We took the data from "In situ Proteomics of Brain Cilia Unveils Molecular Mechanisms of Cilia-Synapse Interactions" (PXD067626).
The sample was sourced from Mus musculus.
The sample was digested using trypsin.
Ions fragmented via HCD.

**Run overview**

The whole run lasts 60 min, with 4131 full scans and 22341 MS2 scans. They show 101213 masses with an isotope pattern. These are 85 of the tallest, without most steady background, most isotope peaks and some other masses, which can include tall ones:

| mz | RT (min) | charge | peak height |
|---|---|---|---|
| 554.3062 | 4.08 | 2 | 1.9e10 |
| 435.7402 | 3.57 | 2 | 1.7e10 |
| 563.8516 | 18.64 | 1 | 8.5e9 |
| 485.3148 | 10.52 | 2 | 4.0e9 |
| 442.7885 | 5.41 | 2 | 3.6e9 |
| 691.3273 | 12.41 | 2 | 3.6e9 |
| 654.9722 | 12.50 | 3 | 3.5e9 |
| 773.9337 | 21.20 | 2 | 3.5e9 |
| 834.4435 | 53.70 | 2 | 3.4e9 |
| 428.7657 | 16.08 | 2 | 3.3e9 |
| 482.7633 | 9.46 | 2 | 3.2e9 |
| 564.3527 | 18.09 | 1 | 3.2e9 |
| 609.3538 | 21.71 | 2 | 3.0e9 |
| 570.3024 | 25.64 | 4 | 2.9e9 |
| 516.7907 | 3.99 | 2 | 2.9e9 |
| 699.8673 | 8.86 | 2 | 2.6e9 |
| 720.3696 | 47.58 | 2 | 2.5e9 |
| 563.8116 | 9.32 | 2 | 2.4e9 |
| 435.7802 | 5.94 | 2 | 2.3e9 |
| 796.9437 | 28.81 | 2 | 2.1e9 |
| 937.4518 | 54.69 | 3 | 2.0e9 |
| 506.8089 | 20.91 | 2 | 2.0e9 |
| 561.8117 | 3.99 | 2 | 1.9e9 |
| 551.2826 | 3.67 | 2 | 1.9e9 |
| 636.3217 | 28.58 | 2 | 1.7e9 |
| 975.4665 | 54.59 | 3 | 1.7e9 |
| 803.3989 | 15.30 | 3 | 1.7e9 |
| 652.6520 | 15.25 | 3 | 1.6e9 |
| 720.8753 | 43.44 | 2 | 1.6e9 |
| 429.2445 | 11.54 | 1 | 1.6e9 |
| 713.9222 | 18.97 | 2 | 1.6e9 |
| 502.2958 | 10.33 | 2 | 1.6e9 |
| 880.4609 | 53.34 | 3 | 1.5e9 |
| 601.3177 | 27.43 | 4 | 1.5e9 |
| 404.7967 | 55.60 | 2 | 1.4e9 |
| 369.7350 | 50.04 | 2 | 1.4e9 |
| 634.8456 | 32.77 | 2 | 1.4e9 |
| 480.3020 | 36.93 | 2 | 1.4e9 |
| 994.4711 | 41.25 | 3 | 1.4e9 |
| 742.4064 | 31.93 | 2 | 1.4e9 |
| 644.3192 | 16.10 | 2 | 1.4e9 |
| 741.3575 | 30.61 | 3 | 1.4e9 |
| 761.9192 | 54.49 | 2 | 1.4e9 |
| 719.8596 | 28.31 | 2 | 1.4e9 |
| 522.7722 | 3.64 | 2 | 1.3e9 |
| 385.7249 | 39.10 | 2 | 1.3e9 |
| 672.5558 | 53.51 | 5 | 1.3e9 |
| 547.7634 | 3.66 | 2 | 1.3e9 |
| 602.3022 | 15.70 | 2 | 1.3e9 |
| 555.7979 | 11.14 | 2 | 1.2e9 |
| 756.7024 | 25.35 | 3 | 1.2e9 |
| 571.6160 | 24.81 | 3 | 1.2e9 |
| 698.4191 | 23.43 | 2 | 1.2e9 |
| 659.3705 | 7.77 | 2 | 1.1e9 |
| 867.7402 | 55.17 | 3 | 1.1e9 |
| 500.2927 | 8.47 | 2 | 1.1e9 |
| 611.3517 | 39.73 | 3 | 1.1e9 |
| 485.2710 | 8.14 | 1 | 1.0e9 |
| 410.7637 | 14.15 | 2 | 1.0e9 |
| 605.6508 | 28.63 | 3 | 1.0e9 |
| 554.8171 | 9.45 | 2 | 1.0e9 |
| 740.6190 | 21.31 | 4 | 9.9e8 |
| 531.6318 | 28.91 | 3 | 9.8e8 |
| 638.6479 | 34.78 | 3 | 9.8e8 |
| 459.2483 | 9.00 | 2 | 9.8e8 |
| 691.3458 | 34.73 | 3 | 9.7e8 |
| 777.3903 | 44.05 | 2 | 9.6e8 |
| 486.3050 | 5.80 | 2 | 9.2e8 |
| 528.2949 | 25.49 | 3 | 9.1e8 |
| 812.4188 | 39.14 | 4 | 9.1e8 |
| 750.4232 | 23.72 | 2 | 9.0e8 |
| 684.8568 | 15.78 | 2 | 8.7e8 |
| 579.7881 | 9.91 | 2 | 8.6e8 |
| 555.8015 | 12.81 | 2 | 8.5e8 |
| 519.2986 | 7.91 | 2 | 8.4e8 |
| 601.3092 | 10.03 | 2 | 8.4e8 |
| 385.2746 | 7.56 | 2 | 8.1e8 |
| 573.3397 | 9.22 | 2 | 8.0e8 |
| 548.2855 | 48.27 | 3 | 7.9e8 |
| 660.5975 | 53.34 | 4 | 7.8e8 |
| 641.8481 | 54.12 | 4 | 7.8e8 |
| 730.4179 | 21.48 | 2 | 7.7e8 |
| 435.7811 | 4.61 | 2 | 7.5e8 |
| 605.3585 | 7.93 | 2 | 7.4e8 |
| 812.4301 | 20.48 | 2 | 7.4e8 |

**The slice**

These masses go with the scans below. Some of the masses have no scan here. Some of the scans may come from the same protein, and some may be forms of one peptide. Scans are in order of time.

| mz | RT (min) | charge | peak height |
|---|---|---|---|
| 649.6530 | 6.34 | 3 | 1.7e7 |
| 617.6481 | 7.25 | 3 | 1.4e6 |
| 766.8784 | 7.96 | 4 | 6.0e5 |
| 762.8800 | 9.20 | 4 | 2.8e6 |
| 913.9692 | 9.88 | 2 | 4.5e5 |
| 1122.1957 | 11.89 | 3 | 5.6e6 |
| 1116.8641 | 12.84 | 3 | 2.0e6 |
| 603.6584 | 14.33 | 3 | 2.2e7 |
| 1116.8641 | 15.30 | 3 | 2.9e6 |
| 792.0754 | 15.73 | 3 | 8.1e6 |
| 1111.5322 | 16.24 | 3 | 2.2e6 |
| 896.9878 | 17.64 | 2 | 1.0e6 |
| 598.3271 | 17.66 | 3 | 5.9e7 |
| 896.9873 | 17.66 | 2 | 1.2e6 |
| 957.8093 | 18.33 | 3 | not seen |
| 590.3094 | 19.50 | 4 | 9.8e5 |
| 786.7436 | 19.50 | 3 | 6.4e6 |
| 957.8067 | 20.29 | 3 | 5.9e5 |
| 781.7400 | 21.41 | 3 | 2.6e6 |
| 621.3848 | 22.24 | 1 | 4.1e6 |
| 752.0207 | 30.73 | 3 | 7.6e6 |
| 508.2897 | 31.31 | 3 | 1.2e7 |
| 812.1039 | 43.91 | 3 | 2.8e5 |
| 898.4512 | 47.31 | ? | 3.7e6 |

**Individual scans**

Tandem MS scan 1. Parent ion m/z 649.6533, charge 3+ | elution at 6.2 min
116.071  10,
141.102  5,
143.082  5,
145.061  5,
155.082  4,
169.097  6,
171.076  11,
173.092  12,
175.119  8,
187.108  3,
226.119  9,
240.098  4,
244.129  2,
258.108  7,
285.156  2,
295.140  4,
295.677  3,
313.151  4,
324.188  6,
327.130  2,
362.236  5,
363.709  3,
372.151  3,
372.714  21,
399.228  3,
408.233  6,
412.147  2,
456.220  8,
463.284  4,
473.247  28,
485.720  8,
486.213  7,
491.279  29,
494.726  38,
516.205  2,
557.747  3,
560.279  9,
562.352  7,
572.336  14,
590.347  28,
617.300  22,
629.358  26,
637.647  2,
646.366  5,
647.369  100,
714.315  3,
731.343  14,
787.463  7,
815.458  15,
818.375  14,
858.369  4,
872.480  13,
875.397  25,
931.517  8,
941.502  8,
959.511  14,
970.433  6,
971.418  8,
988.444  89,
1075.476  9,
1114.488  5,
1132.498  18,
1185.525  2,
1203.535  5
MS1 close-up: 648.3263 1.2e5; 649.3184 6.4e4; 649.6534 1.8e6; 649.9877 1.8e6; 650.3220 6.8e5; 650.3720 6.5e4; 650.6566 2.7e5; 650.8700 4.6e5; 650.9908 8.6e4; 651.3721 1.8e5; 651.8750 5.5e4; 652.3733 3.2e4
Peak identities:
b4	647.369
y10	988.444
y10(2+)	494.726
b2	491.279
y4	473.247
b3	590.347
b4-H2O	629.358
y9	875.397
y6	617.300
y12	1132.498
b6	815.458
b8	959.511
y8	818.375
y7	731.343
b3-H2O	572.336
b7	872.480
internal P(ox)G	171.076
internal GPA	226.119
y5	560.279
y11	1075.476
y10-H2O(2+)	485.720
y4-NH3	456.220
a8	931.517
y10-NH3	971.418
b8-H2O	941.502
y1	175.119
y10-NH3(2+)	486.213
a6	787.463
internal GSP(ox)	258.108
a3	562.352
internal PA	169.097
y10-H2O	970.433
internal P(ox)G-CO	143.082
internal PA-CO	141.102
y12-H2O	1114.488
y13	1203.535
b1	362.236
internal GS	145.061
a2	463.284
internal GP	155.082
y9-NH3	858.369
internal GSP(ox)-H2O	240.098
internal PAGS	313.151
internal P(ox)GSN	372.151
y12-H2O(2+)	557.747
y7-NH3	714.315
y13-H2O	1185.525
internal P(ox)GSNGS	516.205
Putative IDs:
#1 (tmtpro)-GEVGPAGSP(ox)GSNGSP(ox)GQR (confidence 0.75)
Source protein: Collagen alpha-1(III) chain (Col3a1, P08121), if the peptide is right

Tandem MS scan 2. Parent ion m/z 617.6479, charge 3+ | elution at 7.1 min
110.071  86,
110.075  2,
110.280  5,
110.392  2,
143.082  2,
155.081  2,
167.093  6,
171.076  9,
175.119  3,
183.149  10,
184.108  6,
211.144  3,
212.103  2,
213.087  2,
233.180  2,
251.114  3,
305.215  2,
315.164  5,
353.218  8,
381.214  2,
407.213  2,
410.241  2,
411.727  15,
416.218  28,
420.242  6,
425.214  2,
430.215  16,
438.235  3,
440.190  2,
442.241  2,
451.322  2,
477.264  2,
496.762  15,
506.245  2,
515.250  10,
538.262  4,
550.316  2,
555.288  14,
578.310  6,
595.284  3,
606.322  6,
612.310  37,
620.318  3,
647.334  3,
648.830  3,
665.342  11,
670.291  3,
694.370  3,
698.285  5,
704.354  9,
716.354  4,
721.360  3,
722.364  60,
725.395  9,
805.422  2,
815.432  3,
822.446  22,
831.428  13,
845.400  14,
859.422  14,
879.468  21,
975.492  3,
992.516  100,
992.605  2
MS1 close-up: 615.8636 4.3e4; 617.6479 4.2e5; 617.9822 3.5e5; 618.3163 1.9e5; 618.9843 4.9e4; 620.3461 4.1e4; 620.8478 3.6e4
Peak identities:
y10	992.516
immonium H	110.071
b5	722.364
y6	612.310
y8	822.446
y9	879.468
b6(2+)	430.215
y10(2+)	496.762
y8(2+)	411.727
y5	555.288
b6	859.422
a6	831.428
b4	665.342
b8(2+)	515.250
internal PI-CO	183.149
y7	725.395
b5-H2O	704.354
internal P(ox)G	171.076
b1	420.242
b3	578.310
y5-NH3	538.262
y15(2+)	716.354
b10(2+)	620.318
y6-NH3	595.284
y10-NH3	975.492
a5	694.370
internal PI	211.144
b11(2+)	648.830
internal P(ox)GPIG	438.235
internal HP(ox)	251.114
y1	175.119
b4-H2O	647.334
y4-NH3	425.214
internal GP	155.081
y4	442.241
internal P(ox)GPI	381.214
b8-H2O(2+)	506.245
y8-NH3	805.422
a3	550.316
internal P(ox)G-CO	143.082
b2	477.264
cleaved tag	305.215
Putative IDs:
#1 (tmtpro)-DGTSGHP(ox)GPIGP(ox)P(ox)GPR (confidence 0.70)
Source protein: Collagen alpha-1(III) chain (Col3a1, P08121), if the peptide is right

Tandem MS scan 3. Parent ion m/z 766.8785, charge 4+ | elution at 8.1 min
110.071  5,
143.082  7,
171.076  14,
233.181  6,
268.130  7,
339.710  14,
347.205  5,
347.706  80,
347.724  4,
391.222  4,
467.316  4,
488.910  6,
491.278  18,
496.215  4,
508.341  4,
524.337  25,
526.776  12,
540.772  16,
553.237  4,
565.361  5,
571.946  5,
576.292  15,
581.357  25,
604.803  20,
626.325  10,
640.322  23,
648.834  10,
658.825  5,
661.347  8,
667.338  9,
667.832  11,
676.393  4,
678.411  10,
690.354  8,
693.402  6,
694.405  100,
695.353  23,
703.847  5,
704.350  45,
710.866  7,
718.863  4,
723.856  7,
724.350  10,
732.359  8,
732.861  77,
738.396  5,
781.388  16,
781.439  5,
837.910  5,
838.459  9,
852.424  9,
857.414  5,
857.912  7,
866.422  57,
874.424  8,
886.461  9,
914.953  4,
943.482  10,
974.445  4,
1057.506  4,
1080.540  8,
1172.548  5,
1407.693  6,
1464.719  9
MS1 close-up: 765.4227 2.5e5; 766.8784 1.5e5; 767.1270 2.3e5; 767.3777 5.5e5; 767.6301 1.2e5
Peak identities:
b13(2+)	732.861
b16(2+)	866.422
b12(2+)	704.350
b11(2+)	640.322
b10(2+)	604.803
b2	491.278
b8(2+)	540.772
b14(2+)	781.388
b9(2+)	576.292
y4(2+)	339.710
internal P(ox)G	171.076
y4	678.411
b13-NH3(2+)	724.350
b7	943.482
b13	1464.719
y11(2+)	667.338
b6	886.461
b4	661.347
b8	1080.540
b16-NH3(2+)	857.912
b13-H2O(2+)	723.856
internal P(ox)GP	268.130
internal P(ox)G-CO	143.082
b12	1407.693
immonium H	110.071
y11-NH3(2+)	658.825
b15(2+)	837.910
b16-H2O(2+)	857.414
y3	565.361
y2	508.341
Putative IDs:
#1 (tmtpro)-GEP(ox)GPQGHAGAQGPP(ox)GP(ox)P(ox)GNNGSP(ox)GGK(tmtpro) (confidence 0.70)
Source protein: Collagen alpha-1(III) chain (Col3a1, P08121), if the peptide is right

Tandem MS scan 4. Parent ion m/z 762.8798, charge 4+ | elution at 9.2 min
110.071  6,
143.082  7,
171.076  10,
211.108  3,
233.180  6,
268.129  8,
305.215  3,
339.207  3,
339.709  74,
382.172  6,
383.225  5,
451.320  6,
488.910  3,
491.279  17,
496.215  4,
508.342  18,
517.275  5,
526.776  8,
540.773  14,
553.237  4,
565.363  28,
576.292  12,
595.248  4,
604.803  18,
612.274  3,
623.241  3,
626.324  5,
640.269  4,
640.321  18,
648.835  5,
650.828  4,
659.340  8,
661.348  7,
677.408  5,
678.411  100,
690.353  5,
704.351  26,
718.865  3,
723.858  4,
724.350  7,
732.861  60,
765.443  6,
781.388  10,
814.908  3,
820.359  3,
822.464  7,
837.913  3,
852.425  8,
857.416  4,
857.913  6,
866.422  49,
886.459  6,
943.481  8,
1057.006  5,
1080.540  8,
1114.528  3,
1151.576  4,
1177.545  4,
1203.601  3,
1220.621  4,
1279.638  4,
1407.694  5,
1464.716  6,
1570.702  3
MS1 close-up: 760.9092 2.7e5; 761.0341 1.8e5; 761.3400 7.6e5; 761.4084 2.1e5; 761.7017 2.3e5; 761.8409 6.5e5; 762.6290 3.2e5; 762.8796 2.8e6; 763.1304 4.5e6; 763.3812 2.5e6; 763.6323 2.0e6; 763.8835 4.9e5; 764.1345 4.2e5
Peak identities:
y4	678.411
y4(2+)	339.709
b13(2+)	732.861
b16(2+)	866.422
y3	565.363
b12(2+)	704.351
b10(2+)	604.803
b11(2+)	640.321
y2	508.342
b2	491.279
b8(2+)	540.773
b9(2+)	576.292
internal P(ox)G	171.076
b14(2+)	781.388
b7	943.481
internal P(ox)GP	268.129
y11(2+)	659.340
b8	1080.540
b4	661.348
b13-NH3(2+)	724.350
y6	822.464
internal P(ox)G-CO	143.082
y1	451.320
b6	886.459
internal PP(ox)GN	382.172
b16-NH3(2+)	857.913
b13	1464.716
y5	765.443
immonium H	110.071
b12	1407.694
y5(2+)	383.225
b20(2+)	1057.006
internal PP(ox)GNNG	553.237
b9	1151.576
b16-H2O(2+)	857.416
y11-NH3(2+)	650.828
y10	1220.621
b11	1279.638
b13-H2O(2+)	723.858
internal PP(ox)GNN	496.215
b23-NH3(2+)	1177.545
b15(2+)	837.913
cleaved tag	305.215
y10-NH3	1203.601
internal PP(ox)	211.108
Putative IDs:
#1 (tmtpro)-GEP(ox)GPQGHAGAQGPP(ox)GPP(ox)GNNGSP(ox)GGK(tmtpro) (confidence 0.70)
Source protein: Collagen alpha-1(III) chain (Col3a1, P08121), if the peptide is right

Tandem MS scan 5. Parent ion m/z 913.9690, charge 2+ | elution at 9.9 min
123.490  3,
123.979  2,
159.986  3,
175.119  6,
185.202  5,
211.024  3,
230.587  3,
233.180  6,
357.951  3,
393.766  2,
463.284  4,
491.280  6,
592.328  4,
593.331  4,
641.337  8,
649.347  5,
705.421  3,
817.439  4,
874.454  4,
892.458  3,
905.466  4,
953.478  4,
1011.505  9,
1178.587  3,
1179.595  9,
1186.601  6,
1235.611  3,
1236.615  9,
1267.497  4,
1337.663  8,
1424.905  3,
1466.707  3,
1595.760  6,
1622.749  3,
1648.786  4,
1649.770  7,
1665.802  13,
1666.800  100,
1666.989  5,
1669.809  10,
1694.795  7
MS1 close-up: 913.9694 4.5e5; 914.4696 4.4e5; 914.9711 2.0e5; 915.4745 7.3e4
Peak identities:
y7	641.337
b2	491.280
y1	175.119
b11	1186.601
b4	649.347
b6	817.439
b7	874.454
parent-NH3(2+)	905.466
y11	953.478
a2	463.284
b3	592.328
y15	1235.611
y14	1178.587
Putative IDs:
#1 (tmtpro)-GETGPAGPSGAP(ox)GPAGAR (confidence 0.35)
Source protein: Collagen alpha-1(III) chain (Col3a1, P08121), if the peptide is right

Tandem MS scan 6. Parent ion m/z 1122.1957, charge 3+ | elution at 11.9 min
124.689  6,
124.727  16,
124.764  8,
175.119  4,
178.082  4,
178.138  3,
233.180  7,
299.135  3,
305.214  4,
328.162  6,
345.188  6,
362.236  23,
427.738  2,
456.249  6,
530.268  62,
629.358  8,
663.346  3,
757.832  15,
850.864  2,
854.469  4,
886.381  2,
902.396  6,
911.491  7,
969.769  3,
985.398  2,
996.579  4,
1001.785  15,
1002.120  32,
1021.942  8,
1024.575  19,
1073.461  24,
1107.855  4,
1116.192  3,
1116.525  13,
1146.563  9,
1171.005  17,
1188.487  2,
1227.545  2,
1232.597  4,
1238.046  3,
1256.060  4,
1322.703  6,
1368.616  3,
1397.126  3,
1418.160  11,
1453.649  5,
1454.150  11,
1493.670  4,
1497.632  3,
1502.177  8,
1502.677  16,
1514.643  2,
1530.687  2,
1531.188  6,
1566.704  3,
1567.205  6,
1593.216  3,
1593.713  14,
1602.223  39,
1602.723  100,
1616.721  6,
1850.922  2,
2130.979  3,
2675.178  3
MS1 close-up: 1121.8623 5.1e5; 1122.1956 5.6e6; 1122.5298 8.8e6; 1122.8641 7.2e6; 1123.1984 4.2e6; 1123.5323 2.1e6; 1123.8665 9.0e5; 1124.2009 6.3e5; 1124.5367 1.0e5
Peak identities:
y5	530.268
y31(3+) iso1	1002.120
y11	1073.461
b1	362.236
b8	1024.575
y24(2+)	1171.005
y31(2+) iso1	1502.677
y15(2+)	757.832
y31(3+)	1001.785
parent-NH3(3+)	1116.525
y30(2+) iso1	1454.150
b27(2+)	1418.160
b21(2+)	1146.563
y21(2+)	1021.942
b4	629.358
y31(2+)	1502.177
b7	911.491
y3	345.188
y9	902.396
y3-NH3	328.162
b11	1322.703
y30(2+)	1453.649
a8	996.579
y26(2+)	1256.060
y31-NH3(2+)	1493.670
b6	854.469
y1	175.119
cleaved tag	305.214
y28(2+)	1368.616
parent-H2O(3+)	1116.192
y15-NH3	1497.632
y29(2+)	1397.126
internal P(ox)GQ	299.135
b17	1850.922
y18(2+)	886.381
y17(2+)	850.864
y12	1188.487
y25(2+)	1227.545
Putative IDs:
#1 (tmtpro)-GPP(ox)GPQGLP(ox)GQP(ox)GTAGEP(ox)GRDGNP(ox)GSDGQP(ox)GR (confidence 0.75)
Source protein: Collagen alpha-1(III) chain (Col3a1, P08121), if the peptide is right

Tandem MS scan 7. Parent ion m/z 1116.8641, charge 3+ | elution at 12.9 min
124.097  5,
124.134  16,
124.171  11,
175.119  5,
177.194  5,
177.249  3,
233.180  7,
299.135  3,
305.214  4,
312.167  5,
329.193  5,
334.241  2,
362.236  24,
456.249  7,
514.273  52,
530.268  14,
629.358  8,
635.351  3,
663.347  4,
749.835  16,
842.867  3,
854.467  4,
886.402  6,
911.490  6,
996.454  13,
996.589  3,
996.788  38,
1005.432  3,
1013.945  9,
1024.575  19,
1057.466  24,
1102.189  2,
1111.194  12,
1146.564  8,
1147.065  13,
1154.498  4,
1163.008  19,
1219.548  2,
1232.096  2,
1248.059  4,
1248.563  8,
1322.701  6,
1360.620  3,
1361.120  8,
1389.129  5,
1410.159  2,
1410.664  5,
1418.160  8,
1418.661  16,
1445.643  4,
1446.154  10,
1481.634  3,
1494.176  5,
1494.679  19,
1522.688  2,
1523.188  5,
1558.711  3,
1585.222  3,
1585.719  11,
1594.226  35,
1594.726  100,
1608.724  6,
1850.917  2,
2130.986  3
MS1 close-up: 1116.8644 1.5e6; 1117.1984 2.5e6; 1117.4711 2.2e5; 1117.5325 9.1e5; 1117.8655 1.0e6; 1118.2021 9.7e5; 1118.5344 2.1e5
Peak identities:
y5	514.273
y31(3+) iso1	996.788
y11	1057.466
b1	362.236
y24(2+)	1163.008
b8	1024.575
y15(2+)	749.835
b27(2+) iso1	1418.661
y31(3+)	996.454
b21(2+) iso1	1147.065
parent-NH3(3+)	1111.194
y30(2+) iso1	1446.154
y21(2+)	1013.945
b27(2+)	1418.160
b21(2+)	1146.564
b4	629.358
y26(2+) iso1	1248.563
b11	1322.701
b7	911.490
y9	886.402
y3-NH3	312.167
y3	329.193
y1	175.119
y29(2+)	1389.129
y31(2+)	1494.176
y30(2+)	1445.643
cleaved tag	305.214
b6	854.467
y26(2+)	1248.059
y17(2+)	842.867
y15-NH3	1481.634
internal P(ox)GQ	299.135
y21-NH3(2+)	1005.432
y25(2+)	1219.548
a1	334.241
b23(2+)	1232.096
b17	1850.917
Putative IDs:
#1 (tmtpro)-GPP(ox)GPQGLP(ox)GQP(ox)GTAGEP(ox)GRDGNP(ox)GSDGQPGR (confidence 0.70)
Source protein: Collagen alpha-1(III) chain (Col3a1, P08121), if the peptide is right

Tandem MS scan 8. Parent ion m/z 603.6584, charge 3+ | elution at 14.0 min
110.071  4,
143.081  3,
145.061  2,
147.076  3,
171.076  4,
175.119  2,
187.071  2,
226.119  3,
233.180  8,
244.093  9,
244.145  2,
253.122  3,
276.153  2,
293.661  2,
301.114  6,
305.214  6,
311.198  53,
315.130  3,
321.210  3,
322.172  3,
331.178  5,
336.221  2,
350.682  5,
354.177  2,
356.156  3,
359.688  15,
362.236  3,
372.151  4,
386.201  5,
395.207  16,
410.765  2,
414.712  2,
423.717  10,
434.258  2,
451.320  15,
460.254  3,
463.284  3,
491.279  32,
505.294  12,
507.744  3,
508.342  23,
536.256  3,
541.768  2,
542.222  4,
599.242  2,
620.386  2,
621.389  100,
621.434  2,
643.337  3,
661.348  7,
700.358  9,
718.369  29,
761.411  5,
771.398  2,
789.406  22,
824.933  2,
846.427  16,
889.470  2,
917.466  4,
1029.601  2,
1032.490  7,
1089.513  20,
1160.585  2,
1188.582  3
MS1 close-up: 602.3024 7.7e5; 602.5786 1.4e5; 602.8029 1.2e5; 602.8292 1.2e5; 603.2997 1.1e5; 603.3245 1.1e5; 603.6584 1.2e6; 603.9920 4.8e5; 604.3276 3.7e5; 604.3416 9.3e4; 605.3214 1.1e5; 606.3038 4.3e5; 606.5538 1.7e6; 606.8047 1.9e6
Peak identities:
y3	621.389
y3(2+)	311.198
b2	491.279
b5	718.369
y2	508.342
b6	789.406
b10	1089.513
b7	846.427
y1	451.320
b5-H2O	700.358
internal GAD	244.093
b4	661.348
b9	1032.490
internal GADG	301.114
cleaved tag	305.214
a6	761.411
b8	917.466
internal P(ox)G	171.076
b1	362.236
b4-H2O	643.337
internal P(ox)G-CO	143.081
a2	463.284
b11	1188.582
internal P(ox)GGAG	356.156
internal AGAD	315.130
b6-H2O	771.398
a11	1160.585
a8	889.470
internal AD	187.071
Putative IDs:
#1 (tmtpro)-GEP(ox)GGAGADGVP(ox)GK(tmtpro) (confidence 0.75)
Source protein: Collagen alpha-1(III) chain (Col3a1, P08121), if the peptide is right

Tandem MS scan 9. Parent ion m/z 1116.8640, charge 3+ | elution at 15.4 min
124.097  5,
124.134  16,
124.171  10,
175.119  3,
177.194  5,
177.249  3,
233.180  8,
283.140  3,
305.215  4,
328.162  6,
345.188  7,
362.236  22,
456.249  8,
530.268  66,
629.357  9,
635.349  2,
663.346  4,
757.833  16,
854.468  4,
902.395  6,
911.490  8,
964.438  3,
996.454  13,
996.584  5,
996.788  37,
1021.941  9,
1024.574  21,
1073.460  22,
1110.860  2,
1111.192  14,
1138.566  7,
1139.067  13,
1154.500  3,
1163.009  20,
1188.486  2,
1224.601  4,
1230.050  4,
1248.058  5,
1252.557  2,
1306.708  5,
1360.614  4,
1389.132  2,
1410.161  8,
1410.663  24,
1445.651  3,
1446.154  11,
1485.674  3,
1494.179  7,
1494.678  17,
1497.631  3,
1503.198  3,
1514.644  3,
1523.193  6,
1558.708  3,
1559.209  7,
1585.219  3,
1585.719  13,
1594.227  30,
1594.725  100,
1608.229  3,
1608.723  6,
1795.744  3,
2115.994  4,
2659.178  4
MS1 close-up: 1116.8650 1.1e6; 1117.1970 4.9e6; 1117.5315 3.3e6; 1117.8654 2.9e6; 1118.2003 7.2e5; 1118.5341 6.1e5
Peak identities:
y5	530.268
y31(3+) iso1	996.788
b27(2+) iso1	1410.663
y11	1073.460
b1	362.236
b8	1024.574
y24(2+)	1163.009
y31(2+) iso1	1494.678
y15(2+)	757.833
parent-NH3(3+)	1111.192
y31(3+)	996.454
b21(2+) iso1	1139.067
y30(2+) iso1	1446.154
y21(2+)	1021.941
b4	629.357
b7	911.490
b27(2+)	1410.161
b21(2+)	1138.566
y31(2+)	1494.179
y3	345.188
y3-NH3	328.162
y9	902.395
b11	1306.708
a8	996.584
y26(2+)	1248.058
b6	854.468
cleaved tag	305.215
y28(2+)	1360.614
y31-NH3(2+)	1485.674
y30(2+)	1445.651
y1	175.119
y24-NH3(2+)	1154.500
y15	1514.644
y15-NH3	1497.631
internal GPQ	283.140
parent-H2O(3+)	1110.860
y29(2+)	1389.132
y12	1188.486
Putative IDs:
#1 (tmtpro)-GPP(ox)GPQGLPGQP(ox)GTAGEP(ox)GRDGNP(ox)GSDGQP(ox)GR (confidence 0.70)
Source protein: Collagen alpha-1(III) chain (Col3a1, P08121), if the peptide is right

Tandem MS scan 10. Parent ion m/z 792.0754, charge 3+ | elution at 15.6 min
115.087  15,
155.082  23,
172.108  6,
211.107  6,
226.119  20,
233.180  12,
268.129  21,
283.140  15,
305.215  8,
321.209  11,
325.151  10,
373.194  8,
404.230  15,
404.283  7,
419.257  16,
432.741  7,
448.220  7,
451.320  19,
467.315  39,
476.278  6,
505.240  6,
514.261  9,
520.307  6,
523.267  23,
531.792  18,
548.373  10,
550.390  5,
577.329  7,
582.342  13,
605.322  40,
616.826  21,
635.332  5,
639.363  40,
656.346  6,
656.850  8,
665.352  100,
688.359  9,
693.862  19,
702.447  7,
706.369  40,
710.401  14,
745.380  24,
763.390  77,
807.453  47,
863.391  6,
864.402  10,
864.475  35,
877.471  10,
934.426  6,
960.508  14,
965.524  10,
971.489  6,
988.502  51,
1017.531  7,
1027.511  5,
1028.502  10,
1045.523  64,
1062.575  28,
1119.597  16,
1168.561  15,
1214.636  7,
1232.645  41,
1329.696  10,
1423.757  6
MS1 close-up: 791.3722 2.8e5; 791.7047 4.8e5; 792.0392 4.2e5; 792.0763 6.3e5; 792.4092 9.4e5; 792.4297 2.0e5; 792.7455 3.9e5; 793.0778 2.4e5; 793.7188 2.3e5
Peak identities: -
Putative IDs: no confident match

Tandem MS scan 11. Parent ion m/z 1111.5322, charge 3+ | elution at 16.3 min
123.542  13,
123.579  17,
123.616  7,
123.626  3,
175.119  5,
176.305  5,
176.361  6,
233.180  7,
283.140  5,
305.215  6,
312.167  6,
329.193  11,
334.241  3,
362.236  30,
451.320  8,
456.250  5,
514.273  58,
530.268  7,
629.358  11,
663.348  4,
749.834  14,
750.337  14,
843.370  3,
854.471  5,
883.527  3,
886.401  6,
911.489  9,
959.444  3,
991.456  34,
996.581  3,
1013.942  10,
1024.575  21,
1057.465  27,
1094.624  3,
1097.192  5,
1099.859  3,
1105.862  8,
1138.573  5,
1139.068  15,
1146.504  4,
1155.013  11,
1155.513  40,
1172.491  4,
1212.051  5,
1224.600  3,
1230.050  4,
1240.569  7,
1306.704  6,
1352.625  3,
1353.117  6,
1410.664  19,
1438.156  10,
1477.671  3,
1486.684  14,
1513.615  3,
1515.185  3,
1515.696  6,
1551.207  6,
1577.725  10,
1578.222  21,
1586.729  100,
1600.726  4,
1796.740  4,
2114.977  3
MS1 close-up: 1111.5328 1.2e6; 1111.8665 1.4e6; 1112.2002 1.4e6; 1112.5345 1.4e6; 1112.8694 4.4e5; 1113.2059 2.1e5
Peak identities:
y5	514.273
b1	362.236
y11	1057.465
b8	1024.575
b21(2+) iso1	1139.068
y15(2+) iso1	750.337
y15(2+)	749.834
y24(2+)	1155.013
y3	329.193
b4	629.358
y21(2+)	1013.942
b7	911.489
parent-NH3(3+)	1105.862
b11	1306.704
cleaved tag	305.215
y3-NH3	312.167
y9	886.401
b21(2+)	1138.573
y1	175.119
b6	854.471
internal GPQ	283.140
y12	1172.491
y24-NH3(2+)	1146.504
a1	334.241
a8	996.581
y31-NH3(2+)	1477.671
Putative IDs:
#1 (tmtpro)-GPP(ox)GPQGLPGQP(ox)GTAGEP(ox)GRDGNP(ox)GSDGQPGR (confidence 0.35)
Source protein: Collagen alpha-1(III) chain (Col3a1, P08121), if the peptide is right

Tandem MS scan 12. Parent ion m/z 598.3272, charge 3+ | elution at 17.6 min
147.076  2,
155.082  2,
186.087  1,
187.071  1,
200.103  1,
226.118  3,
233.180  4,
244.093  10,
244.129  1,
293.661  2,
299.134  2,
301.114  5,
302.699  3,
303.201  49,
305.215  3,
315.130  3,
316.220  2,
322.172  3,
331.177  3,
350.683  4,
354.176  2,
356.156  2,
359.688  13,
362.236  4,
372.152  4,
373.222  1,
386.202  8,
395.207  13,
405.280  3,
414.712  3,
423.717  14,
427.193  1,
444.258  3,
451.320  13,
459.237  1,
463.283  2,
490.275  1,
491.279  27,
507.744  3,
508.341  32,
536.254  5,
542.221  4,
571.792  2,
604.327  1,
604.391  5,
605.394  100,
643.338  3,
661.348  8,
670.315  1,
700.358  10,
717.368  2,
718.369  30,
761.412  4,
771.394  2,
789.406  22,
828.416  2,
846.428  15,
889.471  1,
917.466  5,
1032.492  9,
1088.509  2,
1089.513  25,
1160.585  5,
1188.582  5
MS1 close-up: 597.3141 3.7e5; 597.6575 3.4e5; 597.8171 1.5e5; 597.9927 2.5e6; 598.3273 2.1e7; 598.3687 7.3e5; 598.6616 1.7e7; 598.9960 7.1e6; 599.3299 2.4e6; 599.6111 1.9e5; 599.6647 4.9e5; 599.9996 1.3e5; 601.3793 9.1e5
Peak identities:
y3	605.394
y3(2+)	303.201
y2	508.341
b5	718.369
b2	491.279
b10	1089.513
b6	789.406
b7	846.428
y1	451.320
internal GAD	244.093
b5-H2O	700.358
b9	1032.492
b4	661.348
internal GADG	301.114
b11	1188.582
a11	1160.585
b8	917.466
a6	761.412
b1	362.236
cleaved tag	305.215
b4-H2O	643.338
internal AGAD	315.130
a2	463.283
internal PG	155.082
b6-H2O	771.394
internal P(ox)GGA	299.134
b7-H2O	828.416
internal P(ox)GGAG	356.156
internal AGA	200.103
a8	889.471
b3	604.327
internal GGA	186.087
internal AD	187.071
internal P(ox)GGAGA	427.193
Putative IDs:
#1 (tmtpro)-GEP(ox)GGAGADGVPGK(tmtpro) (confidence 0.90)
Source protein: Collagen alpha-1(III) chain (Col3a1, P08121)

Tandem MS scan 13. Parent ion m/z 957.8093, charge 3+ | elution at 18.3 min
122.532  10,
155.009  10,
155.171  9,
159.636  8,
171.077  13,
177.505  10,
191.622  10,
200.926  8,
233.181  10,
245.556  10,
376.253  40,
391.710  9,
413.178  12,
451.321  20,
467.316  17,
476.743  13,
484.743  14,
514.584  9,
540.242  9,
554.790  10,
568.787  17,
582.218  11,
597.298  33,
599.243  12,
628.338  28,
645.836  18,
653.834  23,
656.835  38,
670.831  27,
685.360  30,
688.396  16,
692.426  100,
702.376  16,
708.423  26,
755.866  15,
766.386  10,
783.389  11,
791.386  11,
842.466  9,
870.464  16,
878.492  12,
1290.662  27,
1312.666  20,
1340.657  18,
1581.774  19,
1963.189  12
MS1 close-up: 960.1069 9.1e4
Peak identities:
y4	692.426
b10(2+)	597.298
b4	685.360
b3	628.338
b11(2+)	670.831
y10	1290.662
a11	1312.666
y1	451.321
b14	1581.774
y10(2+)	645.836
b11	1340.657
b9(2+)	568.787
b13(2+)	755.866
internal P(ox)G	171.077
b7(2+)	476.743
internal P(ox)GQN	413.178
y6	878.492
internal P(ox)GQNGE	599.243
b14(2+)	791.386
y13(2+)	766.386
b5(2+)	391.710
internal P(ox)GAP(ox)GQ	540.242
Putative IDs:
#1 (tmtpro)-GEHGPP(ox)GP(ox)AGFP(ox)GAP(ox)GQNGEP(ox)GAK(tmtpro) (confidence 0.65)
#2 (tmtpro)-GEHGP(ox)P(ox)GPAGFP(ox)GAP(ox)GQNGEP(ox)GAK(tmtpro) (confidence 0.05)
These differ only in where the modification sits.
Source protein: Collagen alpha-1(III) chain (Col3a1, P08121), if the peptide is right

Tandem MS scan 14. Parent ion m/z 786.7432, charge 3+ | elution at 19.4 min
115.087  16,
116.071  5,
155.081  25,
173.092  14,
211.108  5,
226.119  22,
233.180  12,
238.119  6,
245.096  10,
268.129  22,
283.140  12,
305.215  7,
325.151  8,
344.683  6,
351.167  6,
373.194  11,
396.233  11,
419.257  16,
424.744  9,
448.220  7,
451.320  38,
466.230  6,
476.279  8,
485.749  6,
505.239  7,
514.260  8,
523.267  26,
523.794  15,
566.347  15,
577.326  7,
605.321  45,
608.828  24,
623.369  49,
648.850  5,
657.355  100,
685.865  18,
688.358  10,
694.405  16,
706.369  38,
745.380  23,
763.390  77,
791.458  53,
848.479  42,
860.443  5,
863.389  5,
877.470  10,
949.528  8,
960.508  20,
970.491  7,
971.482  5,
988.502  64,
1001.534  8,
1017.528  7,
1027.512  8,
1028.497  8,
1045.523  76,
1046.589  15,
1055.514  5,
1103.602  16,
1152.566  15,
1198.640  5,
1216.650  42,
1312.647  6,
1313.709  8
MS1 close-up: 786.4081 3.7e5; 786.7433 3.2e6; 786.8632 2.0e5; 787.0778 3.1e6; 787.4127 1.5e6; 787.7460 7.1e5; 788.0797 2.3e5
Peak identities:
y11(2+)	657.355
b5	763.390
b8	1045.523
b7	988.502
y5	791.458
y3	623.369
b3	605.321
y10	1216.650
y6	848.479
y1	451.320
b4	706.369
internal GP	155.081
y10(2+)	608.828
b5-H2O	745.380
internal PQ	226.119
internal GPP(ox)	268.129
a7	960.508
y12(2+)	685.865
y4	694.405
y9	1103.602
b1	419.257
y2	566.347
y8(2+)	523.794
y8	1046.589
internal GPQ	283.140
y5(2+)	396.233
b4-H2O	688.358
y6(2+)	424.744
y7	949.528
internal GPP(ox)G	325.151
b8-NH3	1028.497
y11	1313.709
b8-H2O	1027.512
b2	476.279
y18(2+)	970.491
cleaved tag	305.215
a3	577.326
a8	1017.528
b11	1312.647
internal PP(ox)GPT	466.230
internal PP(ox)	211.108
b7-NH3	971.482
b6	860.443
y10-H2O	1198.640
Putative IDs:
#1 (tmtpro)-NGETGPQGPP(ox)GPTGPAGDK(tmtpro) (confidence 0.90)
Source protein: Collagen alpha-1(III) chain (Col3a1, P08121)

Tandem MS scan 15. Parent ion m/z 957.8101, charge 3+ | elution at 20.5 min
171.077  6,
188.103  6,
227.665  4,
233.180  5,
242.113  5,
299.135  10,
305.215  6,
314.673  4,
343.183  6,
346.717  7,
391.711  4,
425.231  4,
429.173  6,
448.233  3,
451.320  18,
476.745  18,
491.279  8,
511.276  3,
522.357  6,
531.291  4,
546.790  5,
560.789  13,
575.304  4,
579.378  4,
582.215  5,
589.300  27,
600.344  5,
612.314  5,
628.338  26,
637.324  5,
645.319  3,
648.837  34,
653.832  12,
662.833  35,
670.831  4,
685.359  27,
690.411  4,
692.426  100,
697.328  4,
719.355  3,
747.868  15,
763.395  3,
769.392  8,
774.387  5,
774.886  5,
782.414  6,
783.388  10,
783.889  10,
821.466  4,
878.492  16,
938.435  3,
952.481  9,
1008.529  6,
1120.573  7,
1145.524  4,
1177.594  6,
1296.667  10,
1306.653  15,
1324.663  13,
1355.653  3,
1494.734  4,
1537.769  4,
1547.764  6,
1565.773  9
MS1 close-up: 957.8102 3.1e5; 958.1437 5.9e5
Peak identities: -
Putative IDs: none found

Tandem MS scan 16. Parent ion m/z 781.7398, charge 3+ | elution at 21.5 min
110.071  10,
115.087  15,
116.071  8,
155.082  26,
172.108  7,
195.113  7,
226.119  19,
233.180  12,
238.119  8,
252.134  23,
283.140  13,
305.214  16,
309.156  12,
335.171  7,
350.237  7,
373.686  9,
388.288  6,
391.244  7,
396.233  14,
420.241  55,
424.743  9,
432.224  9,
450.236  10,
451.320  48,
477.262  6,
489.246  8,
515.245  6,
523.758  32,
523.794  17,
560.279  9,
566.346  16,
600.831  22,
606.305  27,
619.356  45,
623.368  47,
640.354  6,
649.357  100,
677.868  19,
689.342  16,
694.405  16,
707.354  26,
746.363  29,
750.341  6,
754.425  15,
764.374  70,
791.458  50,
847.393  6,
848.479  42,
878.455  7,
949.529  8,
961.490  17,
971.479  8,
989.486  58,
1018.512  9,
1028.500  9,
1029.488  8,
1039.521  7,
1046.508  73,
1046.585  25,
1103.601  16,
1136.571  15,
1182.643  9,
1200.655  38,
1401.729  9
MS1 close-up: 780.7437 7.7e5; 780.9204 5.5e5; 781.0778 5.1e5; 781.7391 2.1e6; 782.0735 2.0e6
Compared with scan 14, the neutral mass is about 15.01 Da lighter. Recurring here: scan 14's y5, y5(2+), y6, y6(2+), y7, y8, y8(2+) and y9.
Peak identities:
y11(2+)	649.357
b8	1046.508
b5	764.374
b7	989.486
b1	420.241
y5	791.458
y1	451.320
y3	623.368
y6	848.479
y10	1200.655
b5-H2O	746.363
b3	606.305
b4	707.354
internal GP	155.082
y8	1046.585
internal GPP	252.134
y10(2+)	600.831
y12(2+)	677.868
internal PQ	226.119
y8(2+)	523.794
a7	961.490
y9	1103.601
y4	694.405
y2	566.346
cleaved tag	305.214
b4-H2O	689.342
y5(2+)	396.233
internal GPQ	283.140
internal GPPG	309.156
internal PPGPT	450.236
y10-H2O	1182.643
a8	1018.512
y6(2+)	424.743
b8-H2O	1028.500
y7	949.529
b8-NH3	1029.488
b7-H2O	971.479
internal PP	195.113
b2	477.262
y11-H2O(2+)	640.354
Putative IDs:
#1 (tmtpro)-N(deam)GETGPQGPPGPTGPAGDK(tmtpro) (confidence 0.99)
Source protein: Collagen alpha-1(III) chain (Col3a1, P08121)

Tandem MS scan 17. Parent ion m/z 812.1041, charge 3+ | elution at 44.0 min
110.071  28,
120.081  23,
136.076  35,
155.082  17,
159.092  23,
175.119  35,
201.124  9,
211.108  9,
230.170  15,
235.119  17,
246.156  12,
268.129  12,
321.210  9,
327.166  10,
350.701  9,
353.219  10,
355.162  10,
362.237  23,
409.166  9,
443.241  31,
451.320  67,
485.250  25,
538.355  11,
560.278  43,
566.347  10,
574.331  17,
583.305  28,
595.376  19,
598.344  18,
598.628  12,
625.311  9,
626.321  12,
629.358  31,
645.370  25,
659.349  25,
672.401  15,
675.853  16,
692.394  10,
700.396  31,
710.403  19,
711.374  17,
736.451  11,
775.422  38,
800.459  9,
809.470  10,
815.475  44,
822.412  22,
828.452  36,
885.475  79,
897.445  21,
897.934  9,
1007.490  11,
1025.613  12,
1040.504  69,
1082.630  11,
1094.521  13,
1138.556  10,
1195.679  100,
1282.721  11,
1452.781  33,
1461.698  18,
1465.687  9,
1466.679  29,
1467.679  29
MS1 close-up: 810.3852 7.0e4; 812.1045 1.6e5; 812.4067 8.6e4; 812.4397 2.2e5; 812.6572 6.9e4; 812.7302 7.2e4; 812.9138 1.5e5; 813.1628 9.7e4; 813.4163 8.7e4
Peak identities:
y13	1195.679
b7	885.475
y9	815.475
y17(2+)	775.422
b6	828.452
y1	175.119
y16	1452.781
b4	629.358
b5	700.396
y7	645.370
y22(3+)	659.349
b1	362.237
y13(2+)	598.344
y6	574.331
a5	672.401
y11	1025.613
y2	246.156
internal PP(ox)G	268.129
y12	1082.630
y14	1282.721
internal PP(ox)GS	355.162
a6	800.459
Putative IDs:
#1 (tmtpro)-GPP(ox)GAQGPP(ox)GSP(ox)GPLGIAGLTGAR (confidence 0.70)
Source protein: Collagen alpha-1(III) chain (Col3a1, P08121), if the peptide is right

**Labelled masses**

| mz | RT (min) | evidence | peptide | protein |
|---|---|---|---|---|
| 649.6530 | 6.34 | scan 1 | (tmtpro)-GEVGPAGSP(ox)GSNGSP(ox)GQR (uncertain) | Col3a1, if the peptide is right |
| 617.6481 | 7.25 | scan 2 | (tmtpro)-DGTSGHP(ox)GPIGP(ox)P(ox)GPR (uncertain) | Col3a1, if the peptide is right |
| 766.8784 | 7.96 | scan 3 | (tmtpro)-GEP(ox)GPQGHAGAQGPP(ox)GP(ox)P(ox)GNNGSP(ox)GGK(tmtpro) (uncertain) | Col3a1, if the peptide is right |
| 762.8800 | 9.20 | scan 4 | (tmtpro)-GEP(ox)GPQGHAGAQGPP(ox)GPP(ox)GNNGSP(ox)GGK(tmtpro) (uncertain) | Col3a1, if the peptide is right |
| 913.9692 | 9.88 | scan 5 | (tmtpro)-GETGPAGPSGAP(ox)GPAGAR (only a guess) | Col3a1, if the peptide is right |
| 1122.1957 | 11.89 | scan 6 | (tmtpro)-GPP(ox)GPQGLP(ox)GQP(ox)GTAGEP(ox)GRDGNP(ox)GSDGQP(ox)GR (uncertain) | Col3a1, if the peptide is right |
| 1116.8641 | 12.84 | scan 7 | (tmtpro)-GPP(ox)GPQGLP(ox)GQP(ox)GTAGEP(ox)GRDGNP(ox)GSDGQPGR (uncertain) | Col3a1, if the peptide is right |
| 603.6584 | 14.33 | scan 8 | (tmtpro)-GEP(ox)GGAGADGVP(ox)GK(tmtpro) (uncertain) | Col3a1, if the peptide is right |
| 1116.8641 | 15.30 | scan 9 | (tmtpro)-GPP(ox)GPQGLPGQP(ox)GTAGEP(ox)GRDGNP(ox)GSDGQP(ox)GR (uncertain) | Col3a1, if the peptide is right |
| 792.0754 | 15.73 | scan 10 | unassigned | - |
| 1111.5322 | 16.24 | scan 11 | (tmtpro)-GPP(ox)GPQGLPGQP(ox)GTAGEP(ox)GRDGNP(ox)GSDGQPGR (only a guess) | Col3a1, if the peptide is right |
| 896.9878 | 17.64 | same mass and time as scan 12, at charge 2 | (tmtpro)-GEP(ox)GGAGADGVPGK(tmtpro) | Col3a1 |
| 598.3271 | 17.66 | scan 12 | (tmtpro)-GEP(ox)GGAGADGVPGK(tmtpro) | Col3a1 |
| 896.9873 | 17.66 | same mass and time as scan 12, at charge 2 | (tmtpro)-GEP(ox)GGAGADGVPGK(tmtpro) | Col3a1 |
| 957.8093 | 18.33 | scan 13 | (tmtpro)-GEHGPP(ox)GP(ox)AGFP(ox)GAP(ox)GQNGEP(ox)GAK(tmtpro) (uncertain) | Col3a1, if the peptide is right |
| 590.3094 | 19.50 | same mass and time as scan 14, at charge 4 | (tmtpro)-NGETGPQGPP(ox)GPTGPAGDK(tmtpro) | Col3a1 |
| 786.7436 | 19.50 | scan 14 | (tmtpro)-NGETGPQGPP(ox)GPTGPAGDK(tmtpro) | Col3a1 |
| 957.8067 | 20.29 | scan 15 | unassigned | - |
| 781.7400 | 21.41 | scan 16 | (tmtpro)-N(deam)GETGPQGPPGPTGPAGDK(tmtpro) | Col3a1 |
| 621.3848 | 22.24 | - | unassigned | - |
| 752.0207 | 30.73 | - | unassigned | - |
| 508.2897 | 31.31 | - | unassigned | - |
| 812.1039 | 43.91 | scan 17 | (tmtpro)-GPP(ox)GAQGPP(ox)GSP(ox)GPLGIAGLTGAR (uncertain) | Col3a1, if the peptide is right |
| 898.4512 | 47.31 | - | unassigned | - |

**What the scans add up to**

- Scans 12, 14 and 16: 2 peptides of Collagen alpha-1(III) chain (Col3a1, P08121). These scans cover residues 610-628 and 743-756 of its 1464 residues. Scans 1, 2, 3, 4, 5, 6, 7, 8, 9, 11, 13 and 17 may belong here too.